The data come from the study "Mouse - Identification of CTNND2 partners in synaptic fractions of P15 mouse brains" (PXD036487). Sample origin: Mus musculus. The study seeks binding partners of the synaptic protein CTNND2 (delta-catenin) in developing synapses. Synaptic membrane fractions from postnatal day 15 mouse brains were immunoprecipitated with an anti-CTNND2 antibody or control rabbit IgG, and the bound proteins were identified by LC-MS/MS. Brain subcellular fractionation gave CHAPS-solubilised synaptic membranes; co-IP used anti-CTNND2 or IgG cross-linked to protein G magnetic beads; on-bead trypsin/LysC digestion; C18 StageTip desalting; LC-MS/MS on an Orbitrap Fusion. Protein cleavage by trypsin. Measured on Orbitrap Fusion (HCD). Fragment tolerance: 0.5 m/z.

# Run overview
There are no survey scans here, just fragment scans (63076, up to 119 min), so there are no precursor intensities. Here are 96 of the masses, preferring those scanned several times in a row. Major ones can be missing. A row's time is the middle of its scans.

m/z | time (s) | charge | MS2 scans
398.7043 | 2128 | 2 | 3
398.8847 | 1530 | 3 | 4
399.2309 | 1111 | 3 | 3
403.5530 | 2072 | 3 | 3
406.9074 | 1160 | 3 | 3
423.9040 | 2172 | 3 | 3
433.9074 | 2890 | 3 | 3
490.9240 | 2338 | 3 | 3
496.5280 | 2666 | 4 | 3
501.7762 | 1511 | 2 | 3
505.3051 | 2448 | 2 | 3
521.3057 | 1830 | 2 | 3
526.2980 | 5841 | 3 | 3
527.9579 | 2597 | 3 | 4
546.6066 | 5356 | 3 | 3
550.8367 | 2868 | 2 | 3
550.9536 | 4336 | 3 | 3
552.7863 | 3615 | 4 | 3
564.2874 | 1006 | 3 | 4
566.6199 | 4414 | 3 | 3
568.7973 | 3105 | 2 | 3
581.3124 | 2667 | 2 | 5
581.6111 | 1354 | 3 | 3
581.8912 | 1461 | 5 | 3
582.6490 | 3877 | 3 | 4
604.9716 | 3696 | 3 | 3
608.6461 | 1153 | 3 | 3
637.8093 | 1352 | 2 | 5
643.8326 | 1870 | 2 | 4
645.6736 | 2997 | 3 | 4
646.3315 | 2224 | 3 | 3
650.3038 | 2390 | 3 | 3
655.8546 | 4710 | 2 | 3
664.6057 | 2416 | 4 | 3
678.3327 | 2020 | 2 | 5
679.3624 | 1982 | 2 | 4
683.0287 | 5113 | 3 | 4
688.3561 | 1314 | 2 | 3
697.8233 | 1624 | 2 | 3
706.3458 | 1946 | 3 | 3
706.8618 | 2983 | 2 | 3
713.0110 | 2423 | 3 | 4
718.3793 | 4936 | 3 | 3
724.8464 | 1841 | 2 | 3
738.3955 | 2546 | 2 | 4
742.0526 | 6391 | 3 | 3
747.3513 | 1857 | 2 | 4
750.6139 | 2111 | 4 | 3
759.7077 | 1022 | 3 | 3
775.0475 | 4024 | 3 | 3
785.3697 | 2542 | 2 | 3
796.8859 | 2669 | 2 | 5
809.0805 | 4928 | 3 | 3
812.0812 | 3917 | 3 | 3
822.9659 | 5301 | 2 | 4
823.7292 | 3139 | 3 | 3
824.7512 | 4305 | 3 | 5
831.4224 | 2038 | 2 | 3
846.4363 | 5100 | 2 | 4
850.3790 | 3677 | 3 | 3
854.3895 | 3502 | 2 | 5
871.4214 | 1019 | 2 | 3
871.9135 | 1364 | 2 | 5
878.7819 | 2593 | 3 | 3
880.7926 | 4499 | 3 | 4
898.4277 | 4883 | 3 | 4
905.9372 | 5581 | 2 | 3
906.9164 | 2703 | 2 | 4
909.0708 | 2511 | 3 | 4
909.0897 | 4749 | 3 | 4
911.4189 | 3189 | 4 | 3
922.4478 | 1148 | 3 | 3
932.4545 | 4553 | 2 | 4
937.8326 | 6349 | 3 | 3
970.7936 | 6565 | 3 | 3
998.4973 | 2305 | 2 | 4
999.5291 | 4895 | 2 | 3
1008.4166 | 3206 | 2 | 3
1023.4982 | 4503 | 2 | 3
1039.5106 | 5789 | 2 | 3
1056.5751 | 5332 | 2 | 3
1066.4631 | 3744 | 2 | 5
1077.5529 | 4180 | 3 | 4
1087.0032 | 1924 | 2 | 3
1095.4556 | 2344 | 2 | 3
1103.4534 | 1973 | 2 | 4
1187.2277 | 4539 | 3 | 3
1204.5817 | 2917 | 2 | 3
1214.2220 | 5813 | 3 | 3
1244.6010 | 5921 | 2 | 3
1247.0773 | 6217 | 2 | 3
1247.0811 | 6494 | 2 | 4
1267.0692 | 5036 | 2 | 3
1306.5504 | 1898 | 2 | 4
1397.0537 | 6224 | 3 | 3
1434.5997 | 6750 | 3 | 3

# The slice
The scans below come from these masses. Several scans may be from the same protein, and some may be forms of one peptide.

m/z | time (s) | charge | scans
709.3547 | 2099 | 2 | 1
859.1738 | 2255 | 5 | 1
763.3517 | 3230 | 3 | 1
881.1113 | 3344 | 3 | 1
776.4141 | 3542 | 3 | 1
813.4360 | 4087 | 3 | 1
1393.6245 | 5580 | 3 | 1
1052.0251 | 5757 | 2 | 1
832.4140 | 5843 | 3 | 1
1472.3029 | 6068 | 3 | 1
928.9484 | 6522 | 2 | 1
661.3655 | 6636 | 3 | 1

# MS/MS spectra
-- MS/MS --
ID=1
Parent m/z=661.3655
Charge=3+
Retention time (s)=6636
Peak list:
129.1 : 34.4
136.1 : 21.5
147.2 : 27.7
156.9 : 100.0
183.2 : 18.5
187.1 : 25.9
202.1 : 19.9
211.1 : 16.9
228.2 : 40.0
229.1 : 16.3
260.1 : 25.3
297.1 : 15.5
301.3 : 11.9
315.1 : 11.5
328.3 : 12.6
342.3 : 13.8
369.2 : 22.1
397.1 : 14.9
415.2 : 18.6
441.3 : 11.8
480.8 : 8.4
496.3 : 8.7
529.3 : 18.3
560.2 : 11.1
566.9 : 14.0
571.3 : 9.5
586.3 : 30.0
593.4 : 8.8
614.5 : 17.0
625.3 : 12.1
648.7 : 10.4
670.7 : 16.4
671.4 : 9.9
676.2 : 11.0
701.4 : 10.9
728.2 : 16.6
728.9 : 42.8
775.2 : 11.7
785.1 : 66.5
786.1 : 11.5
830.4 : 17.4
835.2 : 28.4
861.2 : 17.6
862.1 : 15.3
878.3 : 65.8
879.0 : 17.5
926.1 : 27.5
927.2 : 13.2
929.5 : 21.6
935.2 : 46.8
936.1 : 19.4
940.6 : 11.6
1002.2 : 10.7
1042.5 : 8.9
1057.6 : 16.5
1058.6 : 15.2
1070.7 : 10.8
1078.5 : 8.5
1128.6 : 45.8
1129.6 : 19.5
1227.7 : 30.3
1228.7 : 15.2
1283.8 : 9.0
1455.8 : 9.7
Identified fragments: 147.2 is y1+ +K, 260.1 is y2+ +L, 586.3 is y4+ +YY, 701.4 is y5+ +D, 830.4 is y6+ +E, 929.5 is y7+ +V, 1057.6 is y8+ +K, 529.3 is y8++, 1128.6 is y9+ +A, 1227.7 is y10+ +V, 614.5 is y10++, 670.7 is y11++ +I, 1455.8 is y12+ +D, 785.1 is y13++ +L, 878.3 is y15++ +SV, 935.2 is y16++ +N, 228.2 is b2+ +IN, 315.1 is b3+ +S, 129.1 is y1-H2O+, 926.1 is y16-H2O++, 211.1 is b2-NH3+, 297.1 is b3-H2O+, 397.1 is b4-NH3+, 625.3 is b6-NH3+, 136.1 is immonium Y, 1129.6 is y9+ isotope, 1228.7 is y10+ isotope
Assignment: INSVLDIVAKVEDYYLK
Confidence: high
Could also be: n/a

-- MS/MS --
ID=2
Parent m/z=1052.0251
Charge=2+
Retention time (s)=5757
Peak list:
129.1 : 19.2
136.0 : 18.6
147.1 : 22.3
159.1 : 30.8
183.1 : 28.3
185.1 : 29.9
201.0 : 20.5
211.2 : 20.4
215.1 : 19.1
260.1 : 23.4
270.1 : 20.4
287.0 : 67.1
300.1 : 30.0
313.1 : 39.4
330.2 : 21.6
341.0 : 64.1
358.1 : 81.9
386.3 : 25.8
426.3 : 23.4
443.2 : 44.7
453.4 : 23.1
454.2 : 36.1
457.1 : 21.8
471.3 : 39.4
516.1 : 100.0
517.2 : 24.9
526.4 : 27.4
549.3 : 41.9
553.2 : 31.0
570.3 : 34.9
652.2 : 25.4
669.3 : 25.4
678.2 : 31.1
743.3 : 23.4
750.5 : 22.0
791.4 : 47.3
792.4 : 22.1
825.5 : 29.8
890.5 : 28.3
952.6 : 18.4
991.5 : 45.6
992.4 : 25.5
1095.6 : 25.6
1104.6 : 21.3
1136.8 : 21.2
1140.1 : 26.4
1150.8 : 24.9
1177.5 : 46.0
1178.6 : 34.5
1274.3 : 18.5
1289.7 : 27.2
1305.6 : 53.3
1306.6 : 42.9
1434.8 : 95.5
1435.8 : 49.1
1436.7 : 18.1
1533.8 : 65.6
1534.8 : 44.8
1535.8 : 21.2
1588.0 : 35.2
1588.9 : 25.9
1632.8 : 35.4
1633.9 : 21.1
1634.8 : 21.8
Identified fragments: 147.1 is y1+ +K, 260.1 is y2+ +I, 549.3 is y5+ +GCE, 678.2 is y6+ +E, 791.4 is y7+ +I, 890.5 is y8+ +V, 991.5 is y9+ +T, 1177.5 is y10+ +W, 1305.6 is y11+ +Q, 1434.8 is y12+ +E, 1533.8 is y13+ +V, 1632.8 is y14+ +V, 287.0 is b3+ +GND, 358.1 is b4+ +A, 471.3 is b5+ +I, 570.3 is b6+ +V, 669.3 is b7+ +V, 129.1 is y1-H2O+, 270.1 is b3-NH3+, 341.0 is b4-NH3+, 454.2 is b5-NH3+, 553.2 is b6-NH3+, 652.2 is b7-NH3+, 443.2 is a5+, 159.1 is immonium W, 792.4 is y7+ isotope, 992.4 is y9+ isotope, 1178.6 is y10+ isotope, 1306.6 is y11+ isotope, 1435.8 is y12+ isotope, 1534.8 is y13+ isotope, 1633.9 is y14+ isotope
Assignment: GNDAIVVEQWTVIEGCEIK
Confidence: high
Could also be: n/a

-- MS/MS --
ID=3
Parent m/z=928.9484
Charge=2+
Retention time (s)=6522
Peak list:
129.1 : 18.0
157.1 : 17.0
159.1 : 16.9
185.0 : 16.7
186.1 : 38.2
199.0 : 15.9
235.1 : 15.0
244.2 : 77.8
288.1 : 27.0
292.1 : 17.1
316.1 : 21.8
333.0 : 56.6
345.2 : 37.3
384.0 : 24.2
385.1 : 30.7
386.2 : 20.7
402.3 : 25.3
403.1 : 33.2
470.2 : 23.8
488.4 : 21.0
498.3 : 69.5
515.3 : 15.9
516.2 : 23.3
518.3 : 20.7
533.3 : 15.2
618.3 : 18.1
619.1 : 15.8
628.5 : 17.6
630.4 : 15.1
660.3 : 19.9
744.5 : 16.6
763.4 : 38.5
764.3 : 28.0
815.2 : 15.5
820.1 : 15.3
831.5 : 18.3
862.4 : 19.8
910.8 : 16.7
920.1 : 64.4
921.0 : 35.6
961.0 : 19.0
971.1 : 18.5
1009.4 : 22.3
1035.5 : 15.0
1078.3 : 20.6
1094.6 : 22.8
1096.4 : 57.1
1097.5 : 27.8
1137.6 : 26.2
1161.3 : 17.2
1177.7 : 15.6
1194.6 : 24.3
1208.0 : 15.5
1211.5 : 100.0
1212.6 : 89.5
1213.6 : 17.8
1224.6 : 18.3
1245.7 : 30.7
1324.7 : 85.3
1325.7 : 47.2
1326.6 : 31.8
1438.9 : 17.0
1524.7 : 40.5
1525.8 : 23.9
Identified fragments: 244.2 is y2+ +PK, 345.2 is y3+ +T, 660.3 is y5+ +WE, 763.4 is y6+ +C, 862.4 is y7+ +V, 1009.4 is y8+ +F, 1096.4 is y9+ +S, 1211.5 is y10+ +D, 1324.7 is y11+ +I, 1524.7 is y13+ +SL, 186.1 is b2+ +QG, 333.0 is b3+ +F, 533.3 is b5+ +SL, 1094.6 is b10+, 129.1 is y1-H2O+, 1194.6 is y10-NH3+, 316.1 is b3-NH3+, 402.3 is b4-H2O+, 403.1 is b4-NH3+, 515.3 is b5-H2O+, 516.2 is b5-NH3+, 628.5 is b6-H2O+, 744.5 is b7-NH3+, 618.3 is a6+, 920.1 is precursor-H2O++, 159.1 is immonium W, 1097.5 is y9+ isotope, 1212.6 is y10+ isotope, 1325.7 is y11+ isotope, 1525.8 is y13+ isotope
Assignment: QGFSLIDSFVCWETPK
Confidence: high
Could also be: n/a

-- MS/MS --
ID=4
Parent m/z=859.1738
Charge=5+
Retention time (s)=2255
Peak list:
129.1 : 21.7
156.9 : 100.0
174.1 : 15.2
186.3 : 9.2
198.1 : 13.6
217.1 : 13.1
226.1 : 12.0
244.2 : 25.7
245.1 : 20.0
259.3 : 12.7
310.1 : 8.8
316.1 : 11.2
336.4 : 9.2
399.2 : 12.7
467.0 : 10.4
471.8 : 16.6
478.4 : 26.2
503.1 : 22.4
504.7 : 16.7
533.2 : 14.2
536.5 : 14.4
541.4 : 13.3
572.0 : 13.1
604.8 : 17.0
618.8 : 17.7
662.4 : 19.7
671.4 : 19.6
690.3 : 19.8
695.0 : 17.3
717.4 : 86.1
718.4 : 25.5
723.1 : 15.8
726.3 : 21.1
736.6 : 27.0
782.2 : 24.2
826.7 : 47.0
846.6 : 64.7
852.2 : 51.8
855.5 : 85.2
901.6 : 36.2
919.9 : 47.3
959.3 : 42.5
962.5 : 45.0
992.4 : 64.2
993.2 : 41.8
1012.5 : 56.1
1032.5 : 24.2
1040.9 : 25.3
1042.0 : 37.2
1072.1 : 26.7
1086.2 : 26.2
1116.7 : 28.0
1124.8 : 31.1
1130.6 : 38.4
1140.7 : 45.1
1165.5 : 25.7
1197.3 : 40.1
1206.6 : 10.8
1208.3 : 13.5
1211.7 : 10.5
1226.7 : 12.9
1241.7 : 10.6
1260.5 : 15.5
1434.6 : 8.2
Identified fragments: 533.2 is y4+, 471.8 is y8++, 536.5 is y9++ +E, 1208.3 is y10+ +H, 604.8 is y10++, 717.4 is y12++ +PQ, 782.2 is y13++ +E, 846.6 is y14++ +E, 1032.5 is y18++, 1140.7 is y20++ +SE, 1197.3 is y21++ +L, 919.9 is y25+++, 962.5 is y27+++ +GA, 1124.8 is y31+++, 244.2 is b2+ +QD, 852.2 is b16++, 226.1 is b2-H2O+, 959.3 is b9-NH3+, 1226.7 is b24-H2O++
Assignment: QDSQDNCKGWNEGALGGHLSESGVEEEPQHESGQHQTER isolated at M+2
Confidence: medium
Could also be: QDSQDNCKGWN(+0.98)EGALGGHLSESGVEEEPQHESGQHQTER isolated at M+1 (very low)

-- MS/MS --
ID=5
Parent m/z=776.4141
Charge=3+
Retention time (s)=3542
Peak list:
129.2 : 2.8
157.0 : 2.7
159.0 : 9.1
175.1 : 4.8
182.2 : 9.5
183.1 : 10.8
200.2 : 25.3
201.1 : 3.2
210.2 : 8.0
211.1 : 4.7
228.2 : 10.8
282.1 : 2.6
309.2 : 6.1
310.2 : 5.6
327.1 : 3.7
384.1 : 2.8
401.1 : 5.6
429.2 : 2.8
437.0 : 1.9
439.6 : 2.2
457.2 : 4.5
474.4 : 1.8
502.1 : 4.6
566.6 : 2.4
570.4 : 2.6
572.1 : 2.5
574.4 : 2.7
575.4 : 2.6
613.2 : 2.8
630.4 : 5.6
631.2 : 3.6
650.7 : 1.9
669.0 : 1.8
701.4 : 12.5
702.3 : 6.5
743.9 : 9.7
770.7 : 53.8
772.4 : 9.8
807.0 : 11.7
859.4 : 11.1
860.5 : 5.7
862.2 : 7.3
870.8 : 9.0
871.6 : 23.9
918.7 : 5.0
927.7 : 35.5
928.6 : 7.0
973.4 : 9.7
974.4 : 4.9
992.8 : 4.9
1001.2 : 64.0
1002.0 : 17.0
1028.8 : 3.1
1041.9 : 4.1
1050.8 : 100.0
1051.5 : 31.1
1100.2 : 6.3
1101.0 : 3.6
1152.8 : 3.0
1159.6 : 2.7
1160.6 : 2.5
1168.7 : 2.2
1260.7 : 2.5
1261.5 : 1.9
Identified fragments: 175.1 is y1+ +R, 401.1 is y3+ +PE, 502.1 is y4+ +T, 630.4 is y5+ +Q, 701.4 is y6+ +A, 772.4 is y7+ +A, 859.4 is y8+ +S, 973.4 is y9+ +N, 1159.6 is y10+ +W, 1260.7 is y11+ +T, 807.0 is y14++ +RPV, 870.8 is y15++ +Q, 927.7 is y16++ +L, 1001.2 is y17++ +F, 1050.8 is y18++ +V, 1100.2 is y19++ +V, 228.2 is b2+ +QV, 327.1 is b3+ +V, 474.4 is b4+ +F, 871.6 is b7+ +LQR, 1168.7 is b10+ +PVT, 384.1 is y3-NH3+, 210.2 is b2-H2O+, 309.2 is b3-H2O+, 570.4 is b5-NH3+, 200.2 is a2+, 770.7 is precursor-H2O+++, 159.0 is immonium W, 702.3 is y6+ isotope, 860.5 is y8+ isotope, 974.4 is y9+ isotope, 1160.6 is y10+ isotope, 1261.5 is y11+ isotope
Assignment: QVVFLQRPVTWNSAAQTPER
Confidence: high
Could also be: n/a

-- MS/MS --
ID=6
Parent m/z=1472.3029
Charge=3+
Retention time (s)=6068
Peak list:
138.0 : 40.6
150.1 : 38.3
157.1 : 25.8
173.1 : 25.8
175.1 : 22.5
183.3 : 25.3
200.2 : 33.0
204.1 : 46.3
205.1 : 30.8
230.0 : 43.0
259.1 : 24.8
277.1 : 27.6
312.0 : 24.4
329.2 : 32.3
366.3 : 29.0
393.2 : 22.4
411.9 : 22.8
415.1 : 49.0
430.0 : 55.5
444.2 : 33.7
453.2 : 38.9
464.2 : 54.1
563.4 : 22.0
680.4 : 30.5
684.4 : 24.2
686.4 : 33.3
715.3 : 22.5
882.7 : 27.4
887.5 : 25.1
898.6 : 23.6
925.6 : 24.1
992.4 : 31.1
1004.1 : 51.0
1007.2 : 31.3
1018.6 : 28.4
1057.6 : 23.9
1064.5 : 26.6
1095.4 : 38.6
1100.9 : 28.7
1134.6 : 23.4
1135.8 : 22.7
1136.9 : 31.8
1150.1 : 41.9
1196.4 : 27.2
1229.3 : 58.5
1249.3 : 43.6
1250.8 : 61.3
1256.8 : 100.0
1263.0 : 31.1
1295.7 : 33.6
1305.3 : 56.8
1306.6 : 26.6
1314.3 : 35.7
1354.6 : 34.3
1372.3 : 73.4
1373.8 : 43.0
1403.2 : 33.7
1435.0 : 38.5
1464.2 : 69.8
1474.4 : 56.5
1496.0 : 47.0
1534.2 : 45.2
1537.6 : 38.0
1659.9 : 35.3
Identified fragments: 150.1 is y1+ +M, 453.2 is y4+ +VTC, 259.1 is b2+ +EE, 415.1 is b3+ +R, 1057.6 is b20++, 1256.8 is b23++ +REL, 1314.3 is b24++ +D, 1464.2 is b27++ +DGQ, 1537.6 is b28++ +F, 1659.9 is b30++ +DQ(+0.98), 1150.1 is b31+++ +E, 1354.6 is b37+++
Assignment: EERPAQSDSFSGFSSSDSVLRELDDGQFDQ(+0.98)EEGVTQVTCM isolated at M+1
Confidence: very low
Could also be: EERPAQSDSFSGFSSSDSVLRELDDGQFDQEEGVTQVTCM isolated at M+2 (very low); EERPAQSDSFSGFSSSDSVLRELDDGQFDQEEGVTQ(+0.98)VTCM isolated at M+1 (very low)

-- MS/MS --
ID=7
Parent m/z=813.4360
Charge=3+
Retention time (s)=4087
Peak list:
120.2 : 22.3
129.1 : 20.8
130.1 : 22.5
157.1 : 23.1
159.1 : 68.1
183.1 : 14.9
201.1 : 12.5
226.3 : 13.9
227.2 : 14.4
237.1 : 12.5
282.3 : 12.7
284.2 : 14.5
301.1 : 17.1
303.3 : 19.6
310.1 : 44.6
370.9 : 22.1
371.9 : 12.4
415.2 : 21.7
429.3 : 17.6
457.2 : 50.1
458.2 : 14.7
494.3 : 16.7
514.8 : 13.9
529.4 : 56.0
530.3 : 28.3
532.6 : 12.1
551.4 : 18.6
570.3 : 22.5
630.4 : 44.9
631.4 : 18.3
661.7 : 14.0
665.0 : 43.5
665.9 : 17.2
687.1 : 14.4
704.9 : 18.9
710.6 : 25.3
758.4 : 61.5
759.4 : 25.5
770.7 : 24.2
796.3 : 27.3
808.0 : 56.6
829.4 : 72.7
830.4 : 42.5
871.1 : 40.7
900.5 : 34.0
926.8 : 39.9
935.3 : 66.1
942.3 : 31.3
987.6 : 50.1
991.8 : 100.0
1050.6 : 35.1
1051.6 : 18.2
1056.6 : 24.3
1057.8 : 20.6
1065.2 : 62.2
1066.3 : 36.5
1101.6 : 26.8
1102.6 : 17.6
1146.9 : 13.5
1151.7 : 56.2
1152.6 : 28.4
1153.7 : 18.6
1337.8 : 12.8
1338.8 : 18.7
Identified fragments: 303.3 is y2+ +RK, 529.4 is y4+ +PE, 630.4 is y5+ +T, 758.4 is y6+ +Q, 829.4 is y7+ +A, 900.5 is y8+ +A, 987.6 is y9+ +S, 494.3 is y9++, 1101.6 is y10+ +N, 551.4 is y10++, 871.1 is y15++, 935.3 is y16++ +Q, 991.8 is y17++ +L, 661.7 is y17+++, 1065.2 is y18++ +F, 710.6 is y18+++, 310.1 is b3+ +(-17.03)-QVV, 457.2 is b4+ +F, 570.3 is b5+ +L, 1050.6 is b9+, 1151.7 is b10+ +T, 1337.8 is b11+ +W, 1146.9 is b20++, 129.1 is y1-H2O+, 130.1 is y1-NH3+, 183.1 is a2+, 282.3 is a3+, 429.3 is a4+, 415.2 is y3-NH3+ or y7++, 120.2 is immonium F, 159.1 is immonium W, 458.2 is b4+ isotope, 631.4 is y5+ isotope, 759.4 is y6+ isotope, 830.4 is y7+ isotope, 1051.6 is b9+ isotope, 1102.6 is y10+ isotope, 1152.6 is b10+ isotope
Assignment: (-17.03)-QVVFLQRPVTWNSAAQTPERK
Confidence: high
Could also be: n/a

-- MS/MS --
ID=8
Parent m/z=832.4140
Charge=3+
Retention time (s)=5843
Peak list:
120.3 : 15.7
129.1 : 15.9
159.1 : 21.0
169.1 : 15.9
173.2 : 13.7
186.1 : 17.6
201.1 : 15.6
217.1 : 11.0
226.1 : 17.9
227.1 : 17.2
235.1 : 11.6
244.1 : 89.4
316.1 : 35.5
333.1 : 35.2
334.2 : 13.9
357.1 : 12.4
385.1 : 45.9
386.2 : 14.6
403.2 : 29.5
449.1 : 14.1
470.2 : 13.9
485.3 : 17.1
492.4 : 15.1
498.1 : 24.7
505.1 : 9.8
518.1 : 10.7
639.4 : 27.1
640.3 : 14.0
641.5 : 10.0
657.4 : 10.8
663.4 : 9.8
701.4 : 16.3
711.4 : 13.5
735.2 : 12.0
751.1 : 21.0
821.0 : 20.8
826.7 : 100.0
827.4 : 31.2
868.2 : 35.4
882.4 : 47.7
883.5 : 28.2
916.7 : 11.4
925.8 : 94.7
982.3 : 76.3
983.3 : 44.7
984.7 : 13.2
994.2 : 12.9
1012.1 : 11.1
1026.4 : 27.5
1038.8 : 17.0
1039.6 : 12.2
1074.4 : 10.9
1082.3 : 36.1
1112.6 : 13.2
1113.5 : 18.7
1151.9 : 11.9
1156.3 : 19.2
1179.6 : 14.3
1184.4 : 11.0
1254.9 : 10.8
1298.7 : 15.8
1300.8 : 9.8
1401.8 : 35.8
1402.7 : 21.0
Against scan 3, this peptide measures about 638.34 Da heavier. The peaks in common include scan 3's b2+, b3+ and y2+. Moved by the same mass: that scan's y5+ to 1298.7 (y11+ here).
Identified fragments: 244.1 is y2+ +PK, 357.1 is y3+ +L, 485.3 is y4+ +Q, 657.4 is y6+ +GD, 882.4 is y8+ +PK, 492.4 is y9++ +T, 1112.6 is y10+ +E, 1298.7 is y11+ +W, 701.4 is y12++ +C, 751.1 is y13++ +V, 868.2 is y15++ +SF, 925.8 is y16++ +D, 982.3 is y17++ +I, 1038.8 is y18++ +L, 1082.3 is y19++ +S, 1184.4 is y21++ +GF, 186.1 is b2+ +QG, 333.1 is b3+ +F, 129.1 is y1-H2O+, 226.1 is y2-H2O+, 639.4 is y6-H2O+, 316.1 is b3-NH3+, 403.2 is b4-NH3+, 826.7 is precursor-H2O+++, 159.1 is immonium W, 640.3 is y6-H2O+ isotope, 883.5 is y8+ isotope
Assignment: QGFSLIDSFVCWETPKGDQLPK
Confidence: high
Could also be: n/a

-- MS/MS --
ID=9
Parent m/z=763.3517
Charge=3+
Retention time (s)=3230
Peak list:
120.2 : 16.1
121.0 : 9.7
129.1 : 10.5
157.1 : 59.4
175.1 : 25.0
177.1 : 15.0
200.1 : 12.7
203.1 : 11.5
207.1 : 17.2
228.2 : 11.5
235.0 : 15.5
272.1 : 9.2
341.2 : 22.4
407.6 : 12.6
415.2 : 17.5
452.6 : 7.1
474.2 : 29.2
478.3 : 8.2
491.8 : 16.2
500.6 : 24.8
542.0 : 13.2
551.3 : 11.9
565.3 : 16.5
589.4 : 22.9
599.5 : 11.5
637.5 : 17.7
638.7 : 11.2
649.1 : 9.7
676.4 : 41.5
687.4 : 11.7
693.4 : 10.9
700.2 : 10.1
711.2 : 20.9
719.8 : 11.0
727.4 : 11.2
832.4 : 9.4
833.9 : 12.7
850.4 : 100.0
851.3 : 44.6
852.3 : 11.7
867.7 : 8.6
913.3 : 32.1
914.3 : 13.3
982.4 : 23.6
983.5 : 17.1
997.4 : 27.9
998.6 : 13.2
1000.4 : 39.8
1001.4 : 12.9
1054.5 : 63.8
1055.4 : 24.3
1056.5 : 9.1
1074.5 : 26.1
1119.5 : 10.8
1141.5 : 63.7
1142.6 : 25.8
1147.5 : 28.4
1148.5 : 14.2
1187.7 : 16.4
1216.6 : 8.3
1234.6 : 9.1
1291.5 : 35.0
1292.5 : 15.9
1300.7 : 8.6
Identified fragments: 175.1 is y1+ +R, 474.2 is y4+ +SVL, 589.4 is y5+ +D, 676.4 is y6+ +S, 850.4 is y8+ +SS, 997.4 is y9+ +F, 1054.5 is y10+ +G, 1141.5 is y11+ +S, 415.2 is b3+ +EER, 913.3 is b8+, 1000.4 is b9+ +S, 500.6 is b9++, 1147.5 is b10+ +F, 1234.6 is b11+ +S, 1291.5 is b12+ +G, 719.8 is b13++ +F, 157.1 is y1-H2O+, 832.4 is y8-H2O+, 693.4 is b6-H2O+, 982.4 is b9-H2O+, 565.3 is b10-H2O++ or b5-H2O+, 851.3 is y8+ isotope, 914.3 is b8+ isotope, 983.5 is b9-H2O+ isotope, 998.6 is y9+ isotope, 1001.4 is b9+ isotope, 1055.4 is y10+ isotope, 1142.6 is y11+ isotope, 1148.5 is b10+ isotope, 1292.5 is b12+ isotope
Assignment: EERPAQSDSFSGFSSSDSVLR
Confidence: high
Could also be: n/a

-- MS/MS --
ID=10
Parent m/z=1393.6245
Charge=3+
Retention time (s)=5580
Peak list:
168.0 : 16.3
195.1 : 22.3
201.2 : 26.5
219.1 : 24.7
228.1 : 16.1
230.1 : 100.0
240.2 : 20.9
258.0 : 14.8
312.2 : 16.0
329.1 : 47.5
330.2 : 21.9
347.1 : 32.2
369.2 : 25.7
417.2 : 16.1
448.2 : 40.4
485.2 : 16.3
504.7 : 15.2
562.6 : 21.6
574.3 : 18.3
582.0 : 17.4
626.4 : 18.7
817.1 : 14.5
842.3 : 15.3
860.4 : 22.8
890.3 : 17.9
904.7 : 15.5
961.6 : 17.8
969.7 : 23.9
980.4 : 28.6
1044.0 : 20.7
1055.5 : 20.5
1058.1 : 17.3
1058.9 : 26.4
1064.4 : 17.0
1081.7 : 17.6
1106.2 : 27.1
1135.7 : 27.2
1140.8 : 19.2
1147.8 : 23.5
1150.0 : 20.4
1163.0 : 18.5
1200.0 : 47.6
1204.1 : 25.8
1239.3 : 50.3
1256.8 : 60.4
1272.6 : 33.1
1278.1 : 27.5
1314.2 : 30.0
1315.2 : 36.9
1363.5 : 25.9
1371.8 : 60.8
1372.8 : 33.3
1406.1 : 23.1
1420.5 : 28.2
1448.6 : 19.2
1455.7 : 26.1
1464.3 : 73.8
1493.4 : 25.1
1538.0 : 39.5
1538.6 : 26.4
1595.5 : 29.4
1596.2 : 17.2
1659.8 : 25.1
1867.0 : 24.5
Identified fragments: 219.1 is y2+ +VT, 347.1 is y3+ +Q, 448.2 is y4+ +T, 574.3 is b10++, 1135.7 is b21++, 1200.0 is b22++ +E, 1256.8 is b23++ +L, 1314.2 is b24++ +D, 1371.8 is b25++ +D, 1464.3 is b27++ +GQ, 1538.0 is b28++ +F, 1595.5 is b29++ +D, 201.2 is y2-H2O+
Assignment: EERPAQSDSFSGFSSSDSVLRELDDGQFDQEEGVTQVT
Confidence: fairly high
Could also be: n/a

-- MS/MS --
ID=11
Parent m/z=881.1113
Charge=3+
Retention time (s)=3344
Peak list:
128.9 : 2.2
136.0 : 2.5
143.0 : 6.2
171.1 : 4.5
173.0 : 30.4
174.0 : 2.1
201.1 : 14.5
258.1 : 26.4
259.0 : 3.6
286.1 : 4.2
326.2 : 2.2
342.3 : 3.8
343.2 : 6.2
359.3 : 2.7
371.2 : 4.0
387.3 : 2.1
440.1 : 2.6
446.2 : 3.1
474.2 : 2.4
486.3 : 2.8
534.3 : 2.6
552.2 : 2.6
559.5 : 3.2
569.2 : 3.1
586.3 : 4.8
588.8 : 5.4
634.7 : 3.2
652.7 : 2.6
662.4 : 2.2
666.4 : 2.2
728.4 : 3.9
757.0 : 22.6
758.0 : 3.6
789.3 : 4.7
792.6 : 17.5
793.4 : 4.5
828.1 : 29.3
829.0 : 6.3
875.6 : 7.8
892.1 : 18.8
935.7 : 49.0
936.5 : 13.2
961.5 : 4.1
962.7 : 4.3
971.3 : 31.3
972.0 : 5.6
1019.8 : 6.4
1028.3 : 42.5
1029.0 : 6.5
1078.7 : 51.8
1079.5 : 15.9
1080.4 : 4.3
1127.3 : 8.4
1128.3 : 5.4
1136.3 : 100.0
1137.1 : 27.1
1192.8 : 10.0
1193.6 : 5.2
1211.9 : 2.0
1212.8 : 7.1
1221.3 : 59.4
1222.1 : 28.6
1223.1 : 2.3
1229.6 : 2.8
Identified fragments: 359.3 is y3+ +PSR, 446.2 is y4+ +S, 559.5 is y5+ +L, 961.5 is y9+, 586.3 is y11++ +PL, 728.4 is y14++ +GRA, 757.0 is y15++ +G, 792.6 is y16++ +A, 828.1 is y17++ +A, 892.1 is y18++ +Q, 935.7 is y19++ +S, 971.3 is y20++ +A, 1028.3 is y21++ +N, 1078.7 is y22++ +T, 1136.3 is y23++ +D, 1192.8 is y24++ +L, 1221.3 is y25++ +G, 201.1 is b2+ +SL, 258.1 is b3+ +G, 371.2 is b4+ +L, 486.3 is b5+ +D, 1127.3 is y23-H2O++, 173.0 is a2+
Assignment: SLGLDTNASQAAGGRAPLEEGSLSPSR
Confidence: high
Could also be: n/a

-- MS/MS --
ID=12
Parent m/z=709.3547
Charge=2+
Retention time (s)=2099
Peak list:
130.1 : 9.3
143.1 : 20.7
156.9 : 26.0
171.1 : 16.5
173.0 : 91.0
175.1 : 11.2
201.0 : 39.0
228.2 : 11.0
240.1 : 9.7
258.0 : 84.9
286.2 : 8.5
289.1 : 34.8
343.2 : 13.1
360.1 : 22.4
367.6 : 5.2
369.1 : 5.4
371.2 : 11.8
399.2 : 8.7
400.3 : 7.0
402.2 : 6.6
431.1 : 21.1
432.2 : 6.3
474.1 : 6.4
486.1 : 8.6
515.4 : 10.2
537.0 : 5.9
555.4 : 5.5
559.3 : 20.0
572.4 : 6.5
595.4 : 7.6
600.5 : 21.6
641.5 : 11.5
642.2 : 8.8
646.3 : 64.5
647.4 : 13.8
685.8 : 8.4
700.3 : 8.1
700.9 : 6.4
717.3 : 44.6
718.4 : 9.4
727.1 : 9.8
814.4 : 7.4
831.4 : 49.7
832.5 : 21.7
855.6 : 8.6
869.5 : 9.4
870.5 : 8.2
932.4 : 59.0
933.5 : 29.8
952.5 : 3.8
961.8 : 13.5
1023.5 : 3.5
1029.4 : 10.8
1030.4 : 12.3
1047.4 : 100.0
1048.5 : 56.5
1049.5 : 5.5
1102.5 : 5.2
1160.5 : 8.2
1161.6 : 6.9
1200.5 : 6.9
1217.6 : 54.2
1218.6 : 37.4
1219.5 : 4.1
Relative to scan 11, the neutral mass is about 1223.62 Da lighter. The peaks in common include that scan's b2+, b3+, b4+ and b5+.
Identified fragments: 175.1 is y1+ +R, 289.1 is y3+ +GG, 360.1 is y4+ +A, 431.1 is y5+ +A, 559.3 is y6+ +Q, 646.3 is y7+ +S, 717.3 is y8+ +A, 831.4 is y9+ +N, 932.4 is y10+ +T, 1047.4 is y11+ +D, 1160.5 is y12+ +L, 1217.6 is y13+ +G, 201.0 is b2+ +SL, 258.0 is b3+ +G, 371.2 is b4+ +L, 486.1 is b5+ +D, 814.4 is y9-NH3+, 1029.4 is y11-H2O+, 1030.4 is y11-NH3+, 1200.5 is y13-NH3+, 240.1 is b3-H2O+, 173.0 is a2+, 343.2 is a4+ or y4-NH3+, 432.2 is y5+ isotope, 647.4 is y7+ isotope, 718.4 is y8+ isotope, 832.5 is y9+ isotope, 933.5 is y10+ isotope, 1048.5 is y11+ isotope, 1161.6 is y12+ isotope, 1218.6 is y13+ isotope
Assignment: SLGLDTNASQAAGGR
Confidence: high
Could also be: n/a

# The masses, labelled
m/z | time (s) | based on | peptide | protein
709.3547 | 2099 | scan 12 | SLGLDTNASQAAGGR | Rftn2
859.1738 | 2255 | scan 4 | QDSQDNCKGWNEGALGGHLSESGVEEEPQHESGQHQTER isolated at M+2 (uncertain) | Rftn2
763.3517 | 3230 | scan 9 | EERPAQSDSFSGFSSSDSVLR | Rftn2
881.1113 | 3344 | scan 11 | SLGLDTNASQAAGGRAPLEEGSLSPSR | Rftn2
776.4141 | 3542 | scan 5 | QVVFLQRPVTWNSAAQTPER | Rftn2
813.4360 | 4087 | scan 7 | (-17.03)-QVVFLQRPVTWNSAAQTPERK | Rftn2
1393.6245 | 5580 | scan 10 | EERPAQSDSFSGFSSSDSVLRELDDGQFDQEEGVTQVT | Rftn2
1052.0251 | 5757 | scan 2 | GNDAIVVEQWTVIEGCEIK | Rftn2
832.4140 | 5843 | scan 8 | QGFSLIDSFVCWETPKGDQLPK | Rftn2
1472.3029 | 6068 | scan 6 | EERPAQSDSFSGFSSSDSVLRELDDGQFDQ(+0.98)EEGVTQVTCM isolated at M+1 (only a guess) | Rftn2, if the peptide is right
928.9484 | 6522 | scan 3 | QGFSLIDSFVCWETPK | Rftn2
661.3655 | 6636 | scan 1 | INSVLDIVAKVEDYYLK | Rftn2

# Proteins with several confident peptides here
- Scans 1, 2, 3, 4, 5, 7, 8, 9, 10, 11 and 12: 11 peptides of Raftlin-2 (Rftn2, Q8CHX7). These scans cover residues 56-72, 187-225, 293-314, 336-354, 392-412, 429-455 and 461-498 of its 500 residues. Scan 6 may belong here too.